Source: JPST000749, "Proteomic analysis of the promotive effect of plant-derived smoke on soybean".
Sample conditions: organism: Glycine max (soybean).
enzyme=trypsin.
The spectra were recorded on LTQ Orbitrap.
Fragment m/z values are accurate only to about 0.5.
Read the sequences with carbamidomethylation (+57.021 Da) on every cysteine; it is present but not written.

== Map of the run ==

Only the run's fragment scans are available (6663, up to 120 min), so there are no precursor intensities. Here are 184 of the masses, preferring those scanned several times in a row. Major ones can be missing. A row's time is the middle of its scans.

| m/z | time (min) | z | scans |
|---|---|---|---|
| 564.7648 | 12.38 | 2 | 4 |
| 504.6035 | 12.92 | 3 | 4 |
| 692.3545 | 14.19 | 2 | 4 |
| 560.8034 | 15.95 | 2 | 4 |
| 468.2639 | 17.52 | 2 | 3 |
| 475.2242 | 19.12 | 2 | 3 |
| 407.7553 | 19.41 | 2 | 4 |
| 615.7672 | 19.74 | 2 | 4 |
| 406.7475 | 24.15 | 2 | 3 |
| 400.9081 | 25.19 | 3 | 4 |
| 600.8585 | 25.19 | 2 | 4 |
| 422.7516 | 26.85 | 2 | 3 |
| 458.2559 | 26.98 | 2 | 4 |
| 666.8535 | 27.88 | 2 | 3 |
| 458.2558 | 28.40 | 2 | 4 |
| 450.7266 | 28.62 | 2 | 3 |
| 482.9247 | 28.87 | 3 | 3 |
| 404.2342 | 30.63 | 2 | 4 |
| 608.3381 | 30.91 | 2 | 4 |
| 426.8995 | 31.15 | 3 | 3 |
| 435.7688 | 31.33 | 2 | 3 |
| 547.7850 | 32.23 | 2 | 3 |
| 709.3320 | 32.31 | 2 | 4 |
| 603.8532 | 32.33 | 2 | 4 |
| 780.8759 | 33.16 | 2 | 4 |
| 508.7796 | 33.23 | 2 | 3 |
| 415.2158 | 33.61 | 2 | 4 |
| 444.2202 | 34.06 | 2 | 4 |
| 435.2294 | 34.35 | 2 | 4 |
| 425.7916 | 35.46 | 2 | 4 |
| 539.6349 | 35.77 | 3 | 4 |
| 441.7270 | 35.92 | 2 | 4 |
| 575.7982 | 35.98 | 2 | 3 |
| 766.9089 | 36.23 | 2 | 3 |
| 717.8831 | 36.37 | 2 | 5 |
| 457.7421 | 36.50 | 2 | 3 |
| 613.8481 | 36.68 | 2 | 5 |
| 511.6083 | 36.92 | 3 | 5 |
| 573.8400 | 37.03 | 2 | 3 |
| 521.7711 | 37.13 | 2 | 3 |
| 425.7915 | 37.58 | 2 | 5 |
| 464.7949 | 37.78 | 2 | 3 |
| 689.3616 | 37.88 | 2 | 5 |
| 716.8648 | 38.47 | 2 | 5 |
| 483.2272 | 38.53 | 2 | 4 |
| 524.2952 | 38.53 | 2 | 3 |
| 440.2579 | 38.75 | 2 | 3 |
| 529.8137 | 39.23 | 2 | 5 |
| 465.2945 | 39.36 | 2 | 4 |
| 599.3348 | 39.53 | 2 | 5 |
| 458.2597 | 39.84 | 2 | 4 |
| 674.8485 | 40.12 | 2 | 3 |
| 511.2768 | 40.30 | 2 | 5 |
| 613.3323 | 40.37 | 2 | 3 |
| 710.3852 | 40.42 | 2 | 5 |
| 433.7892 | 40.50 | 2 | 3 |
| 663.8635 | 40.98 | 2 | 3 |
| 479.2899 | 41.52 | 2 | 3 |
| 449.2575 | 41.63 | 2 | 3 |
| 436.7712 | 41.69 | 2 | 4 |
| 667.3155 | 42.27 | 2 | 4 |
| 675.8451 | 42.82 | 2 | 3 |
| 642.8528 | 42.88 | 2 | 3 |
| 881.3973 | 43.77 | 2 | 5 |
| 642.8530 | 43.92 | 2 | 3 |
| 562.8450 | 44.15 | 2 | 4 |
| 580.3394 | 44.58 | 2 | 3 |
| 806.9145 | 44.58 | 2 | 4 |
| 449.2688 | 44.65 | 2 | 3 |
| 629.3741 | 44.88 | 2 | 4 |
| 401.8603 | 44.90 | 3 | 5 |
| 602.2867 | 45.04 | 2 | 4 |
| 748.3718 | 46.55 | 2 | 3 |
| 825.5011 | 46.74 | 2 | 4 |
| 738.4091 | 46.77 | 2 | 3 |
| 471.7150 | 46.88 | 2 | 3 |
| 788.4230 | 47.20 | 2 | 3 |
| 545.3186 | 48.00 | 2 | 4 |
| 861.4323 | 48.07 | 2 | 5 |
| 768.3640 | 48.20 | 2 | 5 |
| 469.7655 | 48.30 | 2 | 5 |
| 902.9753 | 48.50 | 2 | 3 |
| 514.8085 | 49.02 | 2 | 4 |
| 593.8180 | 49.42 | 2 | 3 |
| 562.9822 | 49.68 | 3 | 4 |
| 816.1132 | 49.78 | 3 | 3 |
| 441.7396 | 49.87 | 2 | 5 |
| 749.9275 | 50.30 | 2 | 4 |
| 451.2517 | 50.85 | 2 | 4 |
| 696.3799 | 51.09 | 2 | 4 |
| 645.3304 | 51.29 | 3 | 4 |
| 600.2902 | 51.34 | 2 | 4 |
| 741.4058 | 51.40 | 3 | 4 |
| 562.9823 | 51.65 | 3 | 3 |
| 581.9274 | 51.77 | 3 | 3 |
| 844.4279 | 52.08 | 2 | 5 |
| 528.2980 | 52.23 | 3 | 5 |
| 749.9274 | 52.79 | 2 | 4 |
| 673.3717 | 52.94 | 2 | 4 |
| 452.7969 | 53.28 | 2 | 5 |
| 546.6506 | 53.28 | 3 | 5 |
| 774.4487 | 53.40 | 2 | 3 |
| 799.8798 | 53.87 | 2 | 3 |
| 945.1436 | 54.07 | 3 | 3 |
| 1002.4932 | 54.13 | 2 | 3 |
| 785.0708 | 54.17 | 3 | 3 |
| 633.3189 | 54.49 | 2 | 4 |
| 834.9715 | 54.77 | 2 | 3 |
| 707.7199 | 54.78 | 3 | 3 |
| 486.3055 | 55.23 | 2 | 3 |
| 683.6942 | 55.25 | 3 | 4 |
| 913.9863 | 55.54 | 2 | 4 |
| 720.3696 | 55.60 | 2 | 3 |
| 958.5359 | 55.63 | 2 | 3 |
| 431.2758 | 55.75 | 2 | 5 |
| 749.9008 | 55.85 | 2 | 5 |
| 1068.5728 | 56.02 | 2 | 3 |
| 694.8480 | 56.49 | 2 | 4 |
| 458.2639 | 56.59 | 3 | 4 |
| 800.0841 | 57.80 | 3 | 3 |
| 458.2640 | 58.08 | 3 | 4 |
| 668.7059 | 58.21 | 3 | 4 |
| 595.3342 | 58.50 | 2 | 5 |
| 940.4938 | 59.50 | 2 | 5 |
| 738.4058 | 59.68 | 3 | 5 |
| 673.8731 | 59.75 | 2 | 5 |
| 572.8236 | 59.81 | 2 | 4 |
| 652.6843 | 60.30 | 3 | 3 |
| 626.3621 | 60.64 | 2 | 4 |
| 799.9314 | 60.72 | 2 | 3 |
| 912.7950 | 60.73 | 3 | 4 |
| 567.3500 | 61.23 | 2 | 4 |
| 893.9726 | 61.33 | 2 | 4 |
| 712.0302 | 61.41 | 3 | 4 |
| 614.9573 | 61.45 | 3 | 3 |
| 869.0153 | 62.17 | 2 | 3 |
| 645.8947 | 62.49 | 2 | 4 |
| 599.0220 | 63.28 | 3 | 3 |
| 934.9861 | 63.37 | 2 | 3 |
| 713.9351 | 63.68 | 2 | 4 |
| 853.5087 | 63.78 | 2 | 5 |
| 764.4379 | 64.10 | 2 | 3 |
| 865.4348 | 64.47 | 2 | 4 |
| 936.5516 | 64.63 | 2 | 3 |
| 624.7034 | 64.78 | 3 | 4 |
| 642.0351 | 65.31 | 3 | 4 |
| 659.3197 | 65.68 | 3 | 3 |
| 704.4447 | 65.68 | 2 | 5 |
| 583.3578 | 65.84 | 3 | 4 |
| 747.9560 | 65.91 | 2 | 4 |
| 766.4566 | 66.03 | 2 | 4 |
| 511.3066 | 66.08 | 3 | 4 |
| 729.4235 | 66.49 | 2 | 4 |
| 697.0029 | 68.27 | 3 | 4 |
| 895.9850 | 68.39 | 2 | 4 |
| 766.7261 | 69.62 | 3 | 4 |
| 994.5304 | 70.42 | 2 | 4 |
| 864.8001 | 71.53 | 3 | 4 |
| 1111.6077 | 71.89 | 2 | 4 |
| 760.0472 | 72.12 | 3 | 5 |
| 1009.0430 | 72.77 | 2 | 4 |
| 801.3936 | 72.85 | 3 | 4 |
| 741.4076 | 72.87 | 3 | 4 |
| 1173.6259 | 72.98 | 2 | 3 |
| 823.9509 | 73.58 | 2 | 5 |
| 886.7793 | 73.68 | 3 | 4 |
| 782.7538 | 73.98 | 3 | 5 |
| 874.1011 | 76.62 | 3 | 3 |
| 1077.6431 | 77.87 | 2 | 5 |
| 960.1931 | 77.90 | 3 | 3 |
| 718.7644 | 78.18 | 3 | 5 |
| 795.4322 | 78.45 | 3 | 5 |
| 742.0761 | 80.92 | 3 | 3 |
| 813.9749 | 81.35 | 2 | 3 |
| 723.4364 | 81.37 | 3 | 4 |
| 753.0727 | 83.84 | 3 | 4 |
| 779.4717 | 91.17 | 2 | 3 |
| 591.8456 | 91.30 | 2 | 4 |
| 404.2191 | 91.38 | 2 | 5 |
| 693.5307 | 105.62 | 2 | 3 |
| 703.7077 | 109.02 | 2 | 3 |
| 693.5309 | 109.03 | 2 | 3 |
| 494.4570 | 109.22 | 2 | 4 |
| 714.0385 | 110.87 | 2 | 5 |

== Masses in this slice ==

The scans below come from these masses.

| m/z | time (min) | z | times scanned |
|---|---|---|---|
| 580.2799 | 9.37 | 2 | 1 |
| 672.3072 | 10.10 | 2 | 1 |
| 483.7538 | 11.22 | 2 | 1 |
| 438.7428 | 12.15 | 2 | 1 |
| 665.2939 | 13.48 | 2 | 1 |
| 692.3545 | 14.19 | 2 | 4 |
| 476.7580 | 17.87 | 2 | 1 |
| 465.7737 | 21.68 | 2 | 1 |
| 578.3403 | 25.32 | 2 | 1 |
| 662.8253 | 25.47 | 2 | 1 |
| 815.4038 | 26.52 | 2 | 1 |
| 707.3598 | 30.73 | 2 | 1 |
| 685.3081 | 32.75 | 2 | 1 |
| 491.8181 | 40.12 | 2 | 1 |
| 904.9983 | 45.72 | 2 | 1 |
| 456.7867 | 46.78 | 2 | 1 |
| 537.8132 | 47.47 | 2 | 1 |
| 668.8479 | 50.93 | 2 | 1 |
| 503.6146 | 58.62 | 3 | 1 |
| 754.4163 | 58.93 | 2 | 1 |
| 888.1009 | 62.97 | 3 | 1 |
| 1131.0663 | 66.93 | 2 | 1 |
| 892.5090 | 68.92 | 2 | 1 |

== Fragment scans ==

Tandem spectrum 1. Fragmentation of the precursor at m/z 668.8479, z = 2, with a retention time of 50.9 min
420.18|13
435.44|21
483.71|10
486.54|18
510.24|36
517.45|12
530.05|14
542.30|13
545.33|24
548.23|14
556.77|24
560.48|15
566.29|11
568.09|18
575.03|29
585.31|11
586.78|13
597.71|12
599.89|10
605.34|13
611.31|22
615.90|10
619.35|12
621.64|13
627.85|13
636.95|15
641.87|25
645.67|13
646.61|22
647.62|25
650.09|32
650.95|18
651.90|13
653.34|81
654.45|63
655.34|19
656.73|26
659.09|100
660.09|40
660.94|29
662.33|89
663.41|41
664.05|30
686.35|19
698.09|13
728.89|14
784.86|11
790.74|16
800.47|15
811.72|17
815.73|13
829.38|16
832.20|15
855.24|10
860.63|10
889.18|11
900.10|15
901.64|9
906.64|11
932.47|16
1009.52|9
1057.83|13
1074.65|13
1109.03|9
Interpretation: none found

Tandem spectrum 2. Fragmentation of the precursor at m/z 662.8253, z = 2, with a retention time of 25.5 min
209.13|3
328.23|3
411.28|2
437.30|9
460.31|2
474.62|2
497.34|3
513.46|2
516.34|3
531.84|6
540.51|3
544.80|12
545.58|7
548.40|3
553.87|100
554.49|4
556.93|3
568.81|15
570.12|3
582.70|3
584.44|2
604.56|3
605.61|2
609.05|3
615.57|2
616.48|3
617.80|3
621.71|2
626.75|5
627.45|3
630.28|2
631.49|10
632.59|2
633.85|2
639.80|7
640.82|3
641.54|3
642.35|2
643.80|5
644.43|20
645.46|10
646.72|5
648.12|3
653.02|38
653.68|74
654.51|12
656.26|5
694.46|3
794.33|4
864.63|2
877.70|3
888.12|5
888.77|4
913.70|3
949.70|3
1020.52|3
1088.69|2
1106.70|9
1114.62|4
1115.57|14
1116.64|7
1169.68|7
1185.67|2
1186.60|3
Interpretation: AFPNTYGHPLAH 0.98
Ions assigned: y10++ at 553.87, precursor-H2O++ at 653.68, y10-H2O++ at 544.80, y6 at 631.49, y10 at 1106.70, y4 at 437.30, b11 at 1169.68, y7 at 794.33, b6 at 694.46, y2-H2O at 209.13, y6 M+1 at 632.59, y10-H2O at 1088.69

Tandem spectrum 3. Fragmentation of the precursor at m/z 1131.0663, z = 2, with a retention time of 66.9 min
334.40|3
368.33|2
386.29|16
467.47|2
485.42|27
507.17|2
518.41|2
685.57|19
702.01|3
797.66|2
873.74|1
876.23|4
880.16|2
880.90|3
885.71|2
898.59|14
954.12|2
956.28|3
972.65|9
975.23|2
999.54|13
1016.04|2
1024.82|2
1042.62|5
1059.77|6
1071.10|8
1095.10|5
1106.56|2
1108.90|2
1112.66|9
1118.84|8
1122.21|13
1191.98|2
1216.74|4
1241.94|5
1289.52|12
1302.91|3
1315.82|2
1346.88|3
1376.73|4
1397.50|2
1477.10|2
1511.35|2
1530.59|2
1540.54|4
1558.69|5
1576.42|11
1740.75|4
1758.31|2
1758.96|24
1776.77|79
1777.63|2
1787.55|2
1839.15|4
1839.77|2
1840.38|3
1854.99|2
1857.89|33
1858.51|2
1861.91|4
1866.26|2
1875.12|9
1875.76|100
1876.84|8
Interpretation: TFFDAGEFGFGLSTVSLVPNR 0.90
Ions assigned: b18 at 1875.76, b17 at 1776.77, b18-H2O at 1857.89, y4 at 485.42, b17-H2O at 1758.96, y6 at 685.57, y3 at 386.29, precursor-H2O++ at 1122.21, b12 at 1289.52, y9 at 972.65, b18 M+1 at 1876.84, b15-H2O at 1558.69, b13 at 1376.73, y17++ at 876.23, y13 at 1346.88, b17 M+1 at 1777.63, y8 at 885.71

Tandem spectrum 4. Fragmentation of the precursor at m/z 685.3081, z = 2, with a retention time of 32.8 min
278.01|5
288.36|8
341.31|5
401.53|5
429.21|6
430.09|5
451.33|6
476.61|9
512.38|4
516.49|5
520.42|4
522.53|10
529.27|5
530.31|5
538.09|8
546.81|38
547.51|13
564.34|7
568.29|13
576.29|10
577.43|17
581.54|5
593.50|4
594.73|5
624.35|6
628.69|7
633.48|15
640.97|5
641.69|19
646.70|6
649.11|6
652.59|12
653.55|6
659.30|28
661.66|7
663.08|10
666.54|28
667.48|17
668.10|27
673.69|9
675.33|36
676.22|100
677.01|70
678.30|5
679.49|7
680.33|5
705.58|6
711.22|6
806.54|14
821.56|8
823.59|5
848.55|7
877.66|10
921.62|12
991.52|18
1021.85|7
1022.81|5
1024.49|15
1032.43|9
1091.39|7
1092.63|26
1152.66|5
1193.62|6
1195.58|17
Interpretation: SEESNMCELLR with an M+2 precursor 0.90
Ions assigned: precursor-NH3++ at 676.22, precursor-H2O++ at 675.33, y9++ at 576.29, y2 at 288.36, b10 at 1193.62, y10++ at 640.97, b6 at 678.30, b5-H2O at 529.27

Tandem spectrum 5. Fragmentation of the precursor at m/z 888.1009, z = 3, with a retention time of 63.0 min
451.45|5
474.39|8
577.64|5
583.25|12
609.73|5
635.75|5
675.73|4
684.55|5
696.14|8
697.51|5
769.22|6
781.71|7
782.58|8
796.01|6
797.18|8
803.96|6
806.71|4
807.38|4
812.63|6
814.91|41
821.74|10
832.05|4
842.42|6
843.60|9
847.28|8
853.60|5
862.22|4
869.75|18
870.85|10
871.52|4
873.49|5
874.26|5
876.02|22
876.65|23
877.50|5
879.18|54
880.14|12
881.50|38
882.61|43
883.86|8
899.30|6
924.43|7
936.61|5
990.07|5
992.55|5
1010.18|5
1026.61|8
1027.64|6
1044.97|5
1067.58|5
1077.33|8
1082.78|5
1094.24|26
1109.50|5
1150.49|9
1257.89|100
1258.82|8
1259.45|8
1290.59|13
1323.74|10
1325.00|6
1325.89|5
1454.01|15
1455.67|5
Interpretation: not identified

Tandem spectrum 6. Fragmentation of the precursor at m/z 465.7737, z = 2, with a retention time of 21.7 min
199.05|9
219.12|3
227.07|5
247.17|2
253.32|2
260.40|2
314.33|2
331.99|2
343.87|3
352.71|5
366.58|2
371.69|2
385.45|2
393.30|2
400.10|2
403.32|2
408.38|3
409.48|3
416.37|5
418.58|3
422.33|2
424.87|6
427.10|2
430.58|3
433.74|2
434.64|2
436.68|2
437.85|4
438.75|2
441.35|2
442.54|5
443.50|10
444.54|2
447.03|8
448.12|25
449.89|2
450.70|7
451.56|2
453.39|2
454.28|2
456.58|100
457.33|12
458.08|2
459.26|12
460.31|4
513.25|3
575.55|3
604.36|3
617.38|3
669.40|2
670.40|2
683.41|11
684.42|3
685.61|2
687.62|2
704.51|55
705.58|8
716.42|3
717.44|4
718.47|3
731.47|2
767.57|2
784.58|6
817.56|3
Interpretation: LLSSHFVK 0.50 / IISEANRK 0.45
The evidence is split between these peptides.
Ions assigned under the best match: precursor-H2O++ at 456.58, y6 at 704.51, a2 at 199.05, y6 M+1 at 705.58, b7 at 784.58, y5 at 617.38, y7 at 817.56, y3 at 393.30

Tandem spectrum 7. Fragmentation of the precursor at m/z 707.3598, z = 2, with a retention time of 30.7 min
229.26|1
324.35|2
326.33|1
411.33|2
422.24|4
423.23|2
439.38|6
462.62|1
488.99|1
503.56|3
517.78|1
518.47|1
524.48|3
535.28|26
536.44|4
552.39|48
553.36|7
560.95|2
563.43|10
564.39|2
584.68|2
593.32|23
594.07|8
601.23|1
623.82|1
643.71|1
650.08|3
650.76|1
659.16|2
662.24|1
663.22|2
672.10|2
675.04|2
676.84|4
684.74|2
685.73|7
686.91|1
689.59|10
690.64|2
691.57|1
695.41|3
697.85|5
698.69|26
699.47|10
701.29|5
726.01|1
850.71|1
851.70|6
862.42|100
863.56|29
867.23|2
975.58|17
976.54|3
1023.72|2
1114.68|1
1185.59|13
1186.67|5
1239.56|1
Interpretation: NNPILPSDPYQR 0.99
Ions assigned: y7 at 862.42, b5 at 552.39, y7 M+1 at 863.56, precursor-H2O++ at 698.69, b5-NH3 at 535.28, y10++ at 593.32, y8 at 975.58, y10 at 1185.59, y4 at 563.43, b5 M+1 at 553.36, b4 at 439.38, b8 at 851.70, y10 M+1 at 1186.67, b5-NH3 M+1 at 536.44, b4-NH3 at 422.24, y8 M+1 at 976.54, a5 at 524.48, a4 at 411.33, y4 M+1 at 564.39

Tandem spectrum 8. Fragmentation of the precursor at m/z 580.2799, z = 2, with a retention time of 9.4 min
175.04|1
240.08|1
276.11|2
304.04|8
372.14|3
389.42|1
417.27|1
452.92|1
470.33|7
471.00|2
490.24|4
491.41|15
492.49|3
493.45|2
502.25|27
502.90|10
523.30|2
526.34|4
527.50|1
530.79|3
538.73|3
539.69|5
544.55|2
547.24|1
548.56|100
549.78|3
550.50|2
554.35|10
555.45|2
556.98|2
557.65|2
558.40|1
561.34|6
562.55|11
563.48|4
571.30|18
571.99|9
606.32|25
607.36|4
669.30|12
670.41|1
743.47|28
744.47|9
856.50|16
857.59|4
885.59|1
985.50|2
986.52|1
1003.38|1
Interpretation: GVM[+15.9949]IHDSQTR 0.99
Ions assigned: y6 at 743.47, y8++ at 502.25, y5 at 606.32, precursor-H2O++ at 571.30, y7 at 856.50, y4 at 491.41, b6 at 669.30, b5 at 554.35, y6 M+1 at 744.47, b3 or y5++ at 304.04, y5 M+1 at 607.36, y7 M+1 at 857.59, a5 at 526.34, y6++ at 372.14, y4 M+1 at 492.49, b5 M+1 at 555.45, b6 M+1 at 670.41

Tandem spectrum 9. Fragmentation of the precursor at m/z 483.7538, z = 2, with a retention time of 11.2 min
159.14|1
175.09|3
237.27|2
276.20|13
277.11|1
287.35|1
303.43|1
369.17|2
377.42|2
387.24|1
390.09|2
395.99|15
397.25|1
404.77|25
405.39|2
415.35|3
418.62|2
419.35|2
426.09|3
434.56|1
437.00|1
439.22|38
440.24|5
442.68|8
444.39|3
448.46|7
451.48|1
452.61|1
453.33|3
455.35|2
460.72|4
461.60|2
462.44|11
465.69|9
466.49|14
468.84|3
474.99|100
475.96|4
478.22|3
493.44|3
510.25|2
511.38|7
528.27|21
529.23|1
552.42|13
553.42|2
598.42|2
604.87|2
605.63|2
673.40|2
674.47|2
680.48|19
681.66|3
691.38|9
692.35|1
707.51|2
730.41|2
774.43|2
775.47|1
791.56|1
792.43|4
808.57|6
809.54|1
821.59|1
Interpretation: ASQQIYTR 0.99
Ions assigned: precursor-H2O++ at 474.99, y3 at 439.22, y6++ at 404.77, b5 at 528.27, y5 at 680.48, y6-H2O++ at 395.99, y4 at 552.42, y2 at 276.20, b6 at 691.38, y7++ at 448.46, b5-NH3 at 511.38, y6 at 808.57, y3 M+1 at 440.24, b7 at 792.43, b4 at 415.35, y1 at 175.09, y5 M+1 at 681.66, b5-H2O at 510.25, y4 M+1 at 553.42, b5 M+1 at 529.23, y6 M+1 at 809.54, b6 M+1 at 692.35

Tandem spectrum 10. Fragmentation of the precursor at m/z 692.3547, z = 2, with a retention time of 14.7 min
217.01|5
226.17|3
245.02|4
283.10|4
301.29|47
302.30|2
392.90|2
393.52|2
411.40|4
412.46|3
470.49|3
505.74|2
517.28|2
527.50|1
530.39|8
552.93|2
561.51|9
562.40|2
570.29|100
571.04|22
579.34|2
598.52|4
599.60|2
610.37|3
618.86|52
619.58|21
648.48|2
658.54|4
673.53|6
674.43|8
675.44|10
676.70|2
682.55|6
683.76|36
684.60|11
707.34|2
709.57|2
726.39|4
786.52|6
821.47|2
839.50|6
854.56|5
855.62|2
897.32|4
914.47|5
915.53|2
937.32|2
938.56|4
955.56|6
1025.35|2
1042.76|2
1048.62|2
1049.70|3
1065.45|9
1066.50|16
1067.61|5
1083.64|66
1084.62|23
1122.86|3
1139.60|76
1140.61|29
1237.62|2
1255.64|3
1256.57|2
Interpretation: FPPQQQQTQPGK 0.99
Ions assigned: y10++ or a5 at 570.29, y10 at 1139.60, b9 at 1083.64, y11++ at 618.86, y3 at 301.29, precursor-H2O++ at 683.76, y10 M+1 at 1140.61, b9 M+1 at 1084.62, b9-NH3 at 1066.50, b9-H2O at 1065.45, y10-H2O++ at 561.51, y5 at 530.39, y7 at 786.52, b8 at 955.56, b7 at 854.56, b9-NH3 M+1 at 1067.61, y8 at 914.47, b6 at 726.39, y4-H2O at 411.40, b5 at 598.52, y6 at 658.54, b8-NH3 at 938.56, y8 M+1 at 915.53, b7 M+1 at 855.62

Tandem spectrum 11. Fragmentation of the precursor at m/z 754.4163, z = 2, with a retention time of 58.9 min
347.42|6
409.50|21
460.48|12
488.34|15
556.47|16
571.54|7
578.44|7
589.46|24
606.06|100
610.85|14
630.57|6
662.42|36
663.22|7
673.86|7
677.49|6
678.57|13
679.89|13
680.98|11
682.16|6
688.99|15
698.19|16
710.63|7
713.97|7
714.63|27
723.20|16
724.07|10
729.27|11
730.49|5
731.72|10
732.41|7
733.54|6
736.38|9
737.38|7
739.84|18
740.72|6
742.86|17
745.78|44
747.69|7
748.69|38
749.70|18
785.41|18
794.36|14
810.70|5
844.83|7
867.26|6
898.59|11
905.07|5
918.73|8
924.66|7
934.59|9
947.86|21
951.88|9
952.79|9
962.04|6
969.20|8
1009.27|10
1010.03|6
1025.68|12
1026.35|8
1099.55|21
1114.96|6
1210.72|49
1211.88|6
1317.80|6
Interpretation: IALPSQLASAFSFR 0.99
Ions assigned: y11++ at 606.06, y11 at 1210.72, precursor-H2O++ at 745.78, y12++ at 662.42, y6 at 714.63, b11 at 1099.55, y3 at 409.50, y7 at 785.41, y4 at 556.47, y13++ at 698.19, b8 at 794.36, y8 at 898.59, b10 at 952.79, b10-H2O at 934.59, a10 at 924.66, y11 M+1 at 1211.88

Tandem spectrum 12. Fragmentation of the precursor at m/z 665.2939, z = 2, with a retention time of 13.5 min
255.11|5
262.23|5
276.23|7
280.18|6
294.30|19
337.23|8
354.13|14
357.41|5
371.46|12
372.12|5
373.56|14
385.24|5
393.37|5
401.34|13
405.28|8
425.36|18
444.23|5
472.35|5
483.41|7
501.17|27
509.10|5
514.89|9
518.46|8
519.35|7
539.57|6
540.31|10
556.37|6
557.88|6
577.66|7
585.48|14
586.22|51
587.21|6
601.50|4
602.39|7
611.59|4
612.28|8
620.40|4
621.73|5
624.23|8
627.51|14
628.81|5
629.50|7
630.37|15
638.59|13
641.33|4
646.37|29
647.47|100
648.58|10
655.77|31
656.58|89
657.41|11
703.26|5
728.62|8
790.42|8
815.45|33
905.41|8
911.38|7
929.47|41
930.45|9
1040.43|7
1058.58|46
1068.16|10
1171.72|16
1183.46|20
Interpretation: SAIENSTSDYDK 0.99
Ions assigned: precursor-H2O++ at 656.58, y10++ at 586.22, y9 at 1058.58, y8 at 929.47, y7 at 815.45, b11 at 1183.46, y3 at 425.36, y10 at 1171.72, y5 at 627.51, b4 at 401.34, y4 at 540.31, y8 M+1 at 930.45, b9 at 905.41, b8 at 790.42, b6 at 602.39, y2 at 262.23

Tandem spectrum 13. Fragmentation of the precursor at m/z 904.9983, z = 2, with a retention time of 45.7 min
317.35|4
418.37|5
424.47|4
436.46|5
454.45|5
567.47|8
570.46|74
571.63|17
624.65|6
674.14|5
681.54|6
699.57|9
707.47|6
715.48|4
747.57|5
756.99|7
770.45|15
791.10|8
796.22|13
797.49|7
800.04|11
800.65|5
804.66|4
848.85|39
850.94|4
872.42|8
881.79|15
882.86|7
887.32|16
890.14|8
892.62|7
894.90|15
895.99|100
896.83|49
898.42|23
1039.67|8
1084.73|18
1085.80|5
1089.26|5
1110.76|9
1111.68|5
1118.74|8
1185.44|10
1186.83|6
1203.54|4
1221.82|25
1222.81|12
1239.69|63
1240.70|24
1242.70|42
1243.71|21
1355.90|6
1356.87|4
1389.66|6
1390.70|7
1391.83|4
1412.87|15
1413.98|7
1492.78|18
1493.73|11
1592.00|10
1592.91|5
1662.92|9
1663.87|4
Interpretation: IPSVGLGTWQAEPGVVAK 0.99
Ions assigned: precursor-H2O++ at 895.99, y6 at 570.46, b12 at 1239.69, y12 at 1242.70, y17++ at 848.85, b12 M+1 at 1240.70, y9 at 898.42, y12 M+1 at 1243.71, b15 at 1492.78, y10 at 1084.73, y6 M+1 at 571.63, y8 at 770.45, y14 at 1412.87, b15 M+1 at 1493.73, y16++ at 800.04, b16 at 1592.00, b17 at 1662.92, y7 at 699.57, b11 at 1110.76, b10 at 1039.67, y16-H2O++ at 791.10, b6 at 567.47, y14 M+1 at 1413.98, b8-H2O at 707.47, y7-H2O at 681.54, y13 at 1355.90, y10 M+1 at 1085.80, b16 M+1 at 1592.91, b5 at 454.45, b11 M+1 at 1111.68, b17 M+1 at 1663.87, y3 at 317.35, y13 M+1 at 1356.87

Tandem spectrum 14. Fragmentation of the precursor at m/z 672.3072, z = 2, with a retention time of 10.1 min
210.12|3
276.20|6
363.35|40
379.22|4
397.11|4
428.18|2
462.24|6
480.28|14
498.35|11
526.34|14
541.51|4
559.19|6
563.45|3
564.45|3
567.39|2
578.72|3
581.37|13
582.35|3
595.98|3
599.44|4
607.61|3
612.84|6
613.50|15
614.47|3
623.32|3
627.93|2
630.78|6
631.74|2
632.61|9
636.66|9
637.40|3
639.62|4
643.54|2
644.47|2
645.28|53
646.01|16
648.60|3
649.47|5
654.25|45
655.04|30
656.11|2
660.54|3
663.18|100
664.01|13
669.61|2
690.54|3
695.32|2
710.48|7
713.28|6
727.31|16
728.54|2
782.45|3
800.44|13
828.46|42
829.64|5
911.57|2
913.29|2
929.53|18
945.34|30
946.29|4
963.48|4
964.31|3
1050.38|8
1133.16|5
Interpretation: EPSTTTNSYSTR 0.99
Ions assigned: precursor-H2O++ at 663.18, y7 at 828.46, y3 at 363.35, y8 at 929.53, y6 at 727.31, y5 at 613.50, y4 at 526.34, b8-H2O at 800.44, b5-H2O at 498.35, b10-H2O at 1050.38, y6-NH3 at 710.48, y2 at 276.20, b7-H2O at 713.28, y7 M+1 at 829.64, b4-H2O at 397.11, b9-H2O at 963.48, y5 M+1 at 614.47, y8-H2O at 911.57

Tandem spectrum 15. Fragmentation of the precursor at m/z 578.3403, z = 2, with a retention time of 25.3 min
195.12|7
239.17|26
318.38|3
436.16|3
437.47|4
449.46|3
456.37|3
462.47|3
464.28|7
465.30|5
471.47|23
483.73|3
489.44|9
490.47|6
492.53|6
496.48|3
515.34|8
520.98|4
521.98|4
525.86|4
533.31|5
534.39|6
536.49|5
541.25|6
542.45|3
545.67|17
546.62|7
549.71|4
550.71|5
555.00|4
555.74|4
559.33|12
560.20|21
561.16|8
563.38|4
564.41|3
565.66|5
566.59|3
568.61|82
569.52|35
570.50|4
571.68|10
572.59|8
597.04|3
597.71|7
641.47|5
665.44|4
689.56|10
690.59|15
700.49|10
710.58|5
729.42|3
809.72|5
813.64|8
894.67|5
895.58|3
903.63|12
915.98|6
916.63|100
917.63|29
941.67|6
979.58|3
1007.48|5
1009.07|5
Interpretation: TIQLGQPATVK 0.40 / ITDPDVVRIK 0.10
The evidence is split between these peptides.
Ions assigned under the best match: y9++ at 471.47, y7 at 700.49, y8 at 813.64, y5 at 515.34, y9 at 941.67, b6 at 641.47, b4 at 456.37

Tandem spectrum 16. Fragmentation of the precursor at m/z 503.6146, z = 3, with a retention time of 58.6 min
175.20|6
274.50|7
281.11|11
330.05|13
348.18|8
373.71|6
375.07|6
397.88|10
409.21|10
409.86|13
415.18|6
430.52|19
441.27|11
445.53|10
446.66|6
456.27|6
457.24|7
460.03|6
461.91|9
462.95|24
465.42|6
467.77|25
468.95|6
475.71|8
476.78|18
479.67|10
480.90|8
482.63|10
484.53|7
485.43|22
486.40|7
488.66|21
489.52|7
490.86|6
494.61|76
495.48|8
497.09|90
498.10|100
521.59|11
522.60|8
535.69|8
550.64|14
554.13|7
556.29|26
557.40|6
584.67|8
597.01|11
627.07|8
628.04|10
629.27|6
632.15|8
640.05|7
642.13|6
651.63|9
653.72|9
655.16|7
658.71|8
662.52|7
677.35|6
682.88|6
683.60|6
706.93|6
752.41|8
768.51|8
Interpretation: IALPSQLASAFSFR with an M+1 precursor 0.99
Ions assigned: precursor-H2O+++ at 497.09, y4 at 556.29, b10++ at 476.78, b11++ at 550.64, b8++ at 397.88, y3 at 409.21, y12++ at 662.52, y1 at 175.20

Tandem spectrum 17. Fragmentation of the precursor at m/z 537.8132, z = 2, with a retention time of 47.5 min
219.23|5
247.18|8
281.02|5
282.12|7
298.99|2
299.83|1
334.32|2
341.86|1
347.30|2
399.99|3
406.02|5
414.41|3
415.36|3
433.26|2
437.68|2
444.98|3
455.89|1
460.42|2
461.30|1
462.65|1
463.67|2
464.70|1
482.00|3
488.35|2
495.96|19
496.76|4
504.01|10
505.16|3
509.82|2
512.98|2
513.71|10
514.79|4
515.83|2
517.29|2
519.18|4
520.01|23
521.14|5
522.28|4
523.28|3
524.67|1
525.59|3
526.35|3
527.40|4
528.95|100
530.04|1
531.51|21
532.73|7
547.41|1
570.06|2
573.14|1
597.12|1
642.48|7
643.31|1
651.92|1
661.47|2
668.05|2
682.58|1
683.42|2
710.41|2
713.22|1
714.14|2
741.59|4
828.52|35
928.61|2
Interpretation: VFSVDLPGLK 0.99
Ions assigned: precursor-H2O++ at 528.95, y8 at 828.52, b2 at 247.18, y6 at 642.48, a2 at 219.23, y5 at 527.40, y7 at 741.59, b4-H2O at 415.36, y4 at 414.41, y9++ at 488.35, b6 at 661.47, b9 at 928.61

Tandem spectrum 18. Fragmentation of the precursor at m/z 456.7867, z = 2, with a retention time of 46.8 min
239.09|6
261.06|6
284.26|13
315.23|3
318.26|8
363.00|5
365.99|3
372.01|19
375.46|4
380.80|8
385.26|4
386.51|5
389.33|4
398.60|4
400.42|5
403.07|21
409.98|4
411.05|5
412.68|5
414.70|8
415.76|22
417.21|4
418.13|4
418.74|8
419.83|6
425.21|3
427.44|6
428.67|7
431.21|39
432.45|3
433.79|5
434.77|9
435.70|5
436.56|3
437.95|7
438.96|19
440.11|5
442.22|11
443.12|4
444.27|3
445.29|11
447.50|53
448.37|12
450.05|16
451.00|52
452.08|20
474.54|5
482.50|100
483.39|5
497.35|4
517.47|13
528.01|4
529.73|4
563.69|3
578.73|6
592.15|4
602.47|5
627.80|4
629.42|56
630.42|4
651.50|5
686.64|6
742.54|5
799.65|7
Interpretation: LGIFPPLR 0.90
Ions assigned: y4 at 482.50, y5 at 629.42, precursor-H2O++ at 447.50, b4 at 431.21, y6++ at 372.01, b3 at 284.26, y7 at 799.65, y6 at 742.54, y4 M+1 at 483.39, y3 at 385.26, y5 M+1 at 630.42

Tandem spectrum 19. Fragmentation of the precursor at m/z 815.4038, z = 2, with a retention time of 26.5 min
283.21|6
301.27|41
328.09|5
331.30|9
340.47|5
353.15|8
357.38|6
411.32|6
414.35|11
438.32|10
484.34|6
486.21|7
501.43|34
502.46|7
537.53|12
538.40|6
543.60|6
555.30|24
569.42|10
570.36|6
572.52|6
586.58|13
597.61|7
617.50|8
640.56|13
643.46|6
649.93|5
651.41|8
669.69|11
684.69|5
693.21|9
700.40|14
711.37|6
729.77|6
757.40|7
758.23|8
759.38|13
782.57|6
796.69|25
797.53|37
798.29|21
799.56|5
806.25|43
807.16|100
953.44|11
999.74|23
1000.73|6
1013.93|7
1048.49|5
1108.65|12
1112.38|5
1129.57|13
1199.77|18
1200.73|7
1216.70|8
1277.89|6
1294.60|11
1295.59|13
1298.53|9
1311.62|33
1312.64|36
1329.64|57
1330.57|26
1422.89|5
Interpretation: NMGQSLNAGNAASLPGK 0.99
Ions assigned: b14 at 1329.64, precursor-H2O++ at 806.25, y3 at 301.27, y9-NH3 at 797.53, b14-NH3 at 1312.64, y5 at 501.43, b14-H2O at 1311.62, b14 M+1 at 1330.57, y11 at 999.74, y13 at 1199.77, b12 at 1129.57, y4 at 414.35, y15++ at 693.21, b13 at 1216.70, y5 M+1 at 502.46, y13 M+1 at 1200.73, y8 at 757.40, y3-H2O at 283.21, y6 at 572.52, y7 at 643.46, y5-NH3 at 484.34, y11 M+1 at 1000.73, b8-NH3 at 799.56

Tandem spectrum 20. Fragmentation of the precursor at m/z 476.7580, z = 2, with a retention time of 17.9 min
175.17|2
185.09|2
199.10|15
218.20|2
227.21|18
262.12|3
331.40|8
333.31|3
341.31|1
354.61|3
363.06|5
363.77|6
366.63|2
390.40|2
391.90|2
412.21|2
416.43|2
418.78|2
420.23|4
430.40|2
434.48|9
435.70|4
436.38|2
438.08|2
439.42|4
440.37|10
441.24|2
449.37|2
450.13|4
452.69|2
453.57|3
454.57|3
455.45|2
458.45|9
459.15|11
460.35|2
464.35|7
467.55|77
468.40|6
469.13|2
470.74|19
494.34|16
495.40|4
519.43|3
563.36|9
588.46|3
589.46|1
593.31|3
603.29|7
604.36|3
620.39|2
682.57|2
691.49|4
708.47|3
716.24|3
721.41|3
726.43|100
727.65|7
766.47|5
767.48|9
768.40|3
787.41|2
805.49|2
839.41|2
Interpretation: LIYETASR 0.98
Ions assigned: y6 at 726.43, precursor-H2O++ at 467.55, b2 at 227.21, y4 at 434.48, y5 at 563.36, y6++ at 363.77, b6 at 691.49, b4 at 519.43, y3 at 333.31, y6-H2O at 708.47, y2 at 262.12, b5 at 620.39, y1 at 175.17

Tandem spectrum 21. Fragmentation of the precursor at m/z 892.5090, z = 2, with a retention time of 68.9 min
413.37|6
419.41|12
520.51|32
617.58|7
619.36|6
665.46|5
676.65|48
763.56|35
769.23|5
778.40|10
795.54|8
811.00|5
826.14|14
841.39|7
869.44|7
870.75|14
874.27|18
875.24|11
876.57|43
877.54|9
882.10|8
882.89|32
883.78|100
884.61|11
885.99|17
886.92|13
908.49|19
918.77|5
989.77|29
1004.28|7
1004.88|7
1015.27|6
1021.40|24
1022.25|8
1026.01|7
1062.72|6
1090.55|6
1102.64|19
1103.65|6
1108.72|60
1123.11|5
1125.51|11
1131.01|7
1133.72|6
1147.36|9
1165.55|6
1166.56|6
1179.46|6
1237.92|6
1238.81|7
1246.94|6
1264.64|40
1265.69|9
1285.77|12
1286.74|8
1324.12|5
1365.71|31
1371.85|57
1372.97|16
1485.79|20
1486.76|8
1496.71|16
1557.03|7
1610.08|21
Interpretation: NLANPTALLLSGVTMLR 0.99
Ions assigned: precursor-H2O++ at 883.78, b11 at 1108.72, y13 at 1371.85, y6 at 676.65, y8 at 876.57, b13 at 1264.64, y7 at 763.56, y4 at 520.51, b14 at 1365.71, y9 at 989.77, b16 at 1610.08, y14 at 1485.79, y10 at 1102.64, b9 at 908.49, y13 M+1 at 1372.97, b15 at 1496.71, y3 at 419.41, b8-NH3 at 778.40, y8 M+1 at 877.54, b13 M+1 at 1265.69, b8 at 795.54, y14 M+1 at 1486.76, y15 at 1557.03, y10 M+1 at 1103.65, b11-H2O at 1090.55, b12 at 1165.55, b13-H2O at 1246.94, y5 at 619.36, b12 M+1 at 1166.56, b4 at 413.37, b7-NH3 at 665.46

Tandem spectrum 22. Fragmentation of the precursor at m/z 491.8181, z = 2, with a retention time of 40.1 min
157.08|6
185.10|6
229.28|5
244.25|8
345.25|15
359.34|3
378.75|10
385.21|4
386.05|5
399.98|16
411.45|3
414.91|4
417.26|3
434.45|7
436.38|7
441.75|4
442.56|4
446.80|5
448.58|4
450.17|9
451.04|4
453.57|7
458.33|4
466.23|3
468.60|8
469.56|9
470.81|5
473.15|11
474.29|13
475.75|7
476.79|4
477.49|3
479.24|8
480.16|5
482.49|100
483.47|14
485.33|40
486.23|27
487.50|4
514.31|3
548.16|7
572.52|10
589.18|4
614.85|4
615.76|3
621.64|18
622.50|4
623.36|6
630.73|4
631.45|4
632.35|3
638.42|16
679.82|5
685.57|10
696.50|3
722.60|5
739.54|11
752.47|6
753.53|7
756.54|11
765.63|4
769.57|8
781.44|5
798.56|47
Interpretation: AILINLTPK 0.99
Ions assigned: precursor-H2O++ at 482.49, y7 at 798.56, b6 at 638.42, y7++ at 399.98, y3 at 345.25, b7 at 739.54, y6 at 685.57, y5 at 572.52, y2 at 244.25, b2 at 185.10, b7-NH3 at 722.60, y4 at 458.33, b4 at 411.45

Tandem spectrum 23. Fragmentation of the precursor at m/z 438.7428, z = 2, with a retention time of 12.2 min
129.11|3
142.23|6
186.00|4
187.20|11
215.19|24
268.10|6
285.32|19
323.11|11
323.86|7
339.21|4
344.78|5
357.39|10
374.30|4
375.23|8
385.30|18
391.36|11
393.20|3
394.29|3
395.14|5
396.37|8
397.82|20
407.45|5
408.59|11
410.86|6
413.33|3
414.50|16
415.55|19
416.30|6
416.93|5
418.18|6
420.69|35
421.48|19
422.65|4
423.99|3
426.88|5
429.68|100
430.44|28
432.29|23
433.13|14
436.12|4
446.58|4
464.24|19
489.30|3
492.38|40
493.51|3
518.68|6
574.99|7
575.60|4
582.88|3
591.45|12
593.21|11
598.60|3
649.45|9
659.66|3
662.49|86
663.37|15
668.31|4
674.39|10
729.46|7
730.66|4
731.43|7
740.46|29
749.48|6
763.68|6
Interpretation: ITAVTTDR 0.80
Ions assigned: precursor-H2O++ at 429.68, y6 at 662.49, y4 at 492.38, b2 at 215.19, b4 at 385.30, y6 M+1 at 663.37, y5 at 591.45, a2 at 187.20, y3 at 391.36, a4 at 357.39, y3-NH3 at 374.30, y4 M+1 at 493.51

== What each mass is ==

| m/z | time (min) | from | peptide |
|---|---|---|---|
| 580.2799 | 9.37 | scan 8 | GVM[+15.9949]IHDSQTR |
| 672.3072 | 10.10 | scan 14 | EPSTTTNSYSTR |
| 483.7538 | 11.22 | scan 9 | ASQQIYTR |
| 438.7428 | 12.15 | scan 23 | ITAVTTDR (uncertain) |
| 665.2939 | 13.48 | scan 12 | SAIENSTSDYDK |
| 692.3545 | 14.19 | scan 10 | FPPQQQQTQPGK |
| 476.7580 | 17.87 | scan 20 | LIYETASR |
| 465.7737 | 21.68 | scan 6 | LLSSHFVK (uncertain) |
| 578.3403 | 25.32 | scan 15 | TIQLGQPATVK (only a guess) |
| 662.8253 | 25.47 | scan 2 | AFPNTYGHPLAH |
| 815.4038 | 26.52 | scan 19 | NMGQSLNAGNAASLPGK |
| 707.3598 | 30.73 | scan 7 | NNPILPSDPYQR |
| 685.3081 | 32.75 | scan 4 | SEESNMCELLR with an M+2 precursor |
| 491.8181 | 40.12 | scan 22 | AILINLTPK |
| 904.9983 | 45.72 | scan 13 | IPSVGLGTWQAEPGVVAK |
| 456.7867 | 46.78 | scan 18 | LGIFPPLR |
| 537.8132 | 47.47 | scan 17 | VFSVDLPGLK |
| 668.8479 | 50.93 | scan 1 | unassigned |
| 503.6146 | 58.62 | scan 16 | IALPSQLASAFSFR with an M+1 precursor |
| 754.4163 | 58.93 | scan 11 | IALPSQLASAFSFR |
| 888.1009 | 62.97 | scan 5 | unassigned |
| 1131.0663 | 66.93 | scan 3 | TFFDAGEFGFGLSTVSLVPNR |
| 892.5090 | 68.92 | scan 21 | NLANPTALLLSGVTMLR |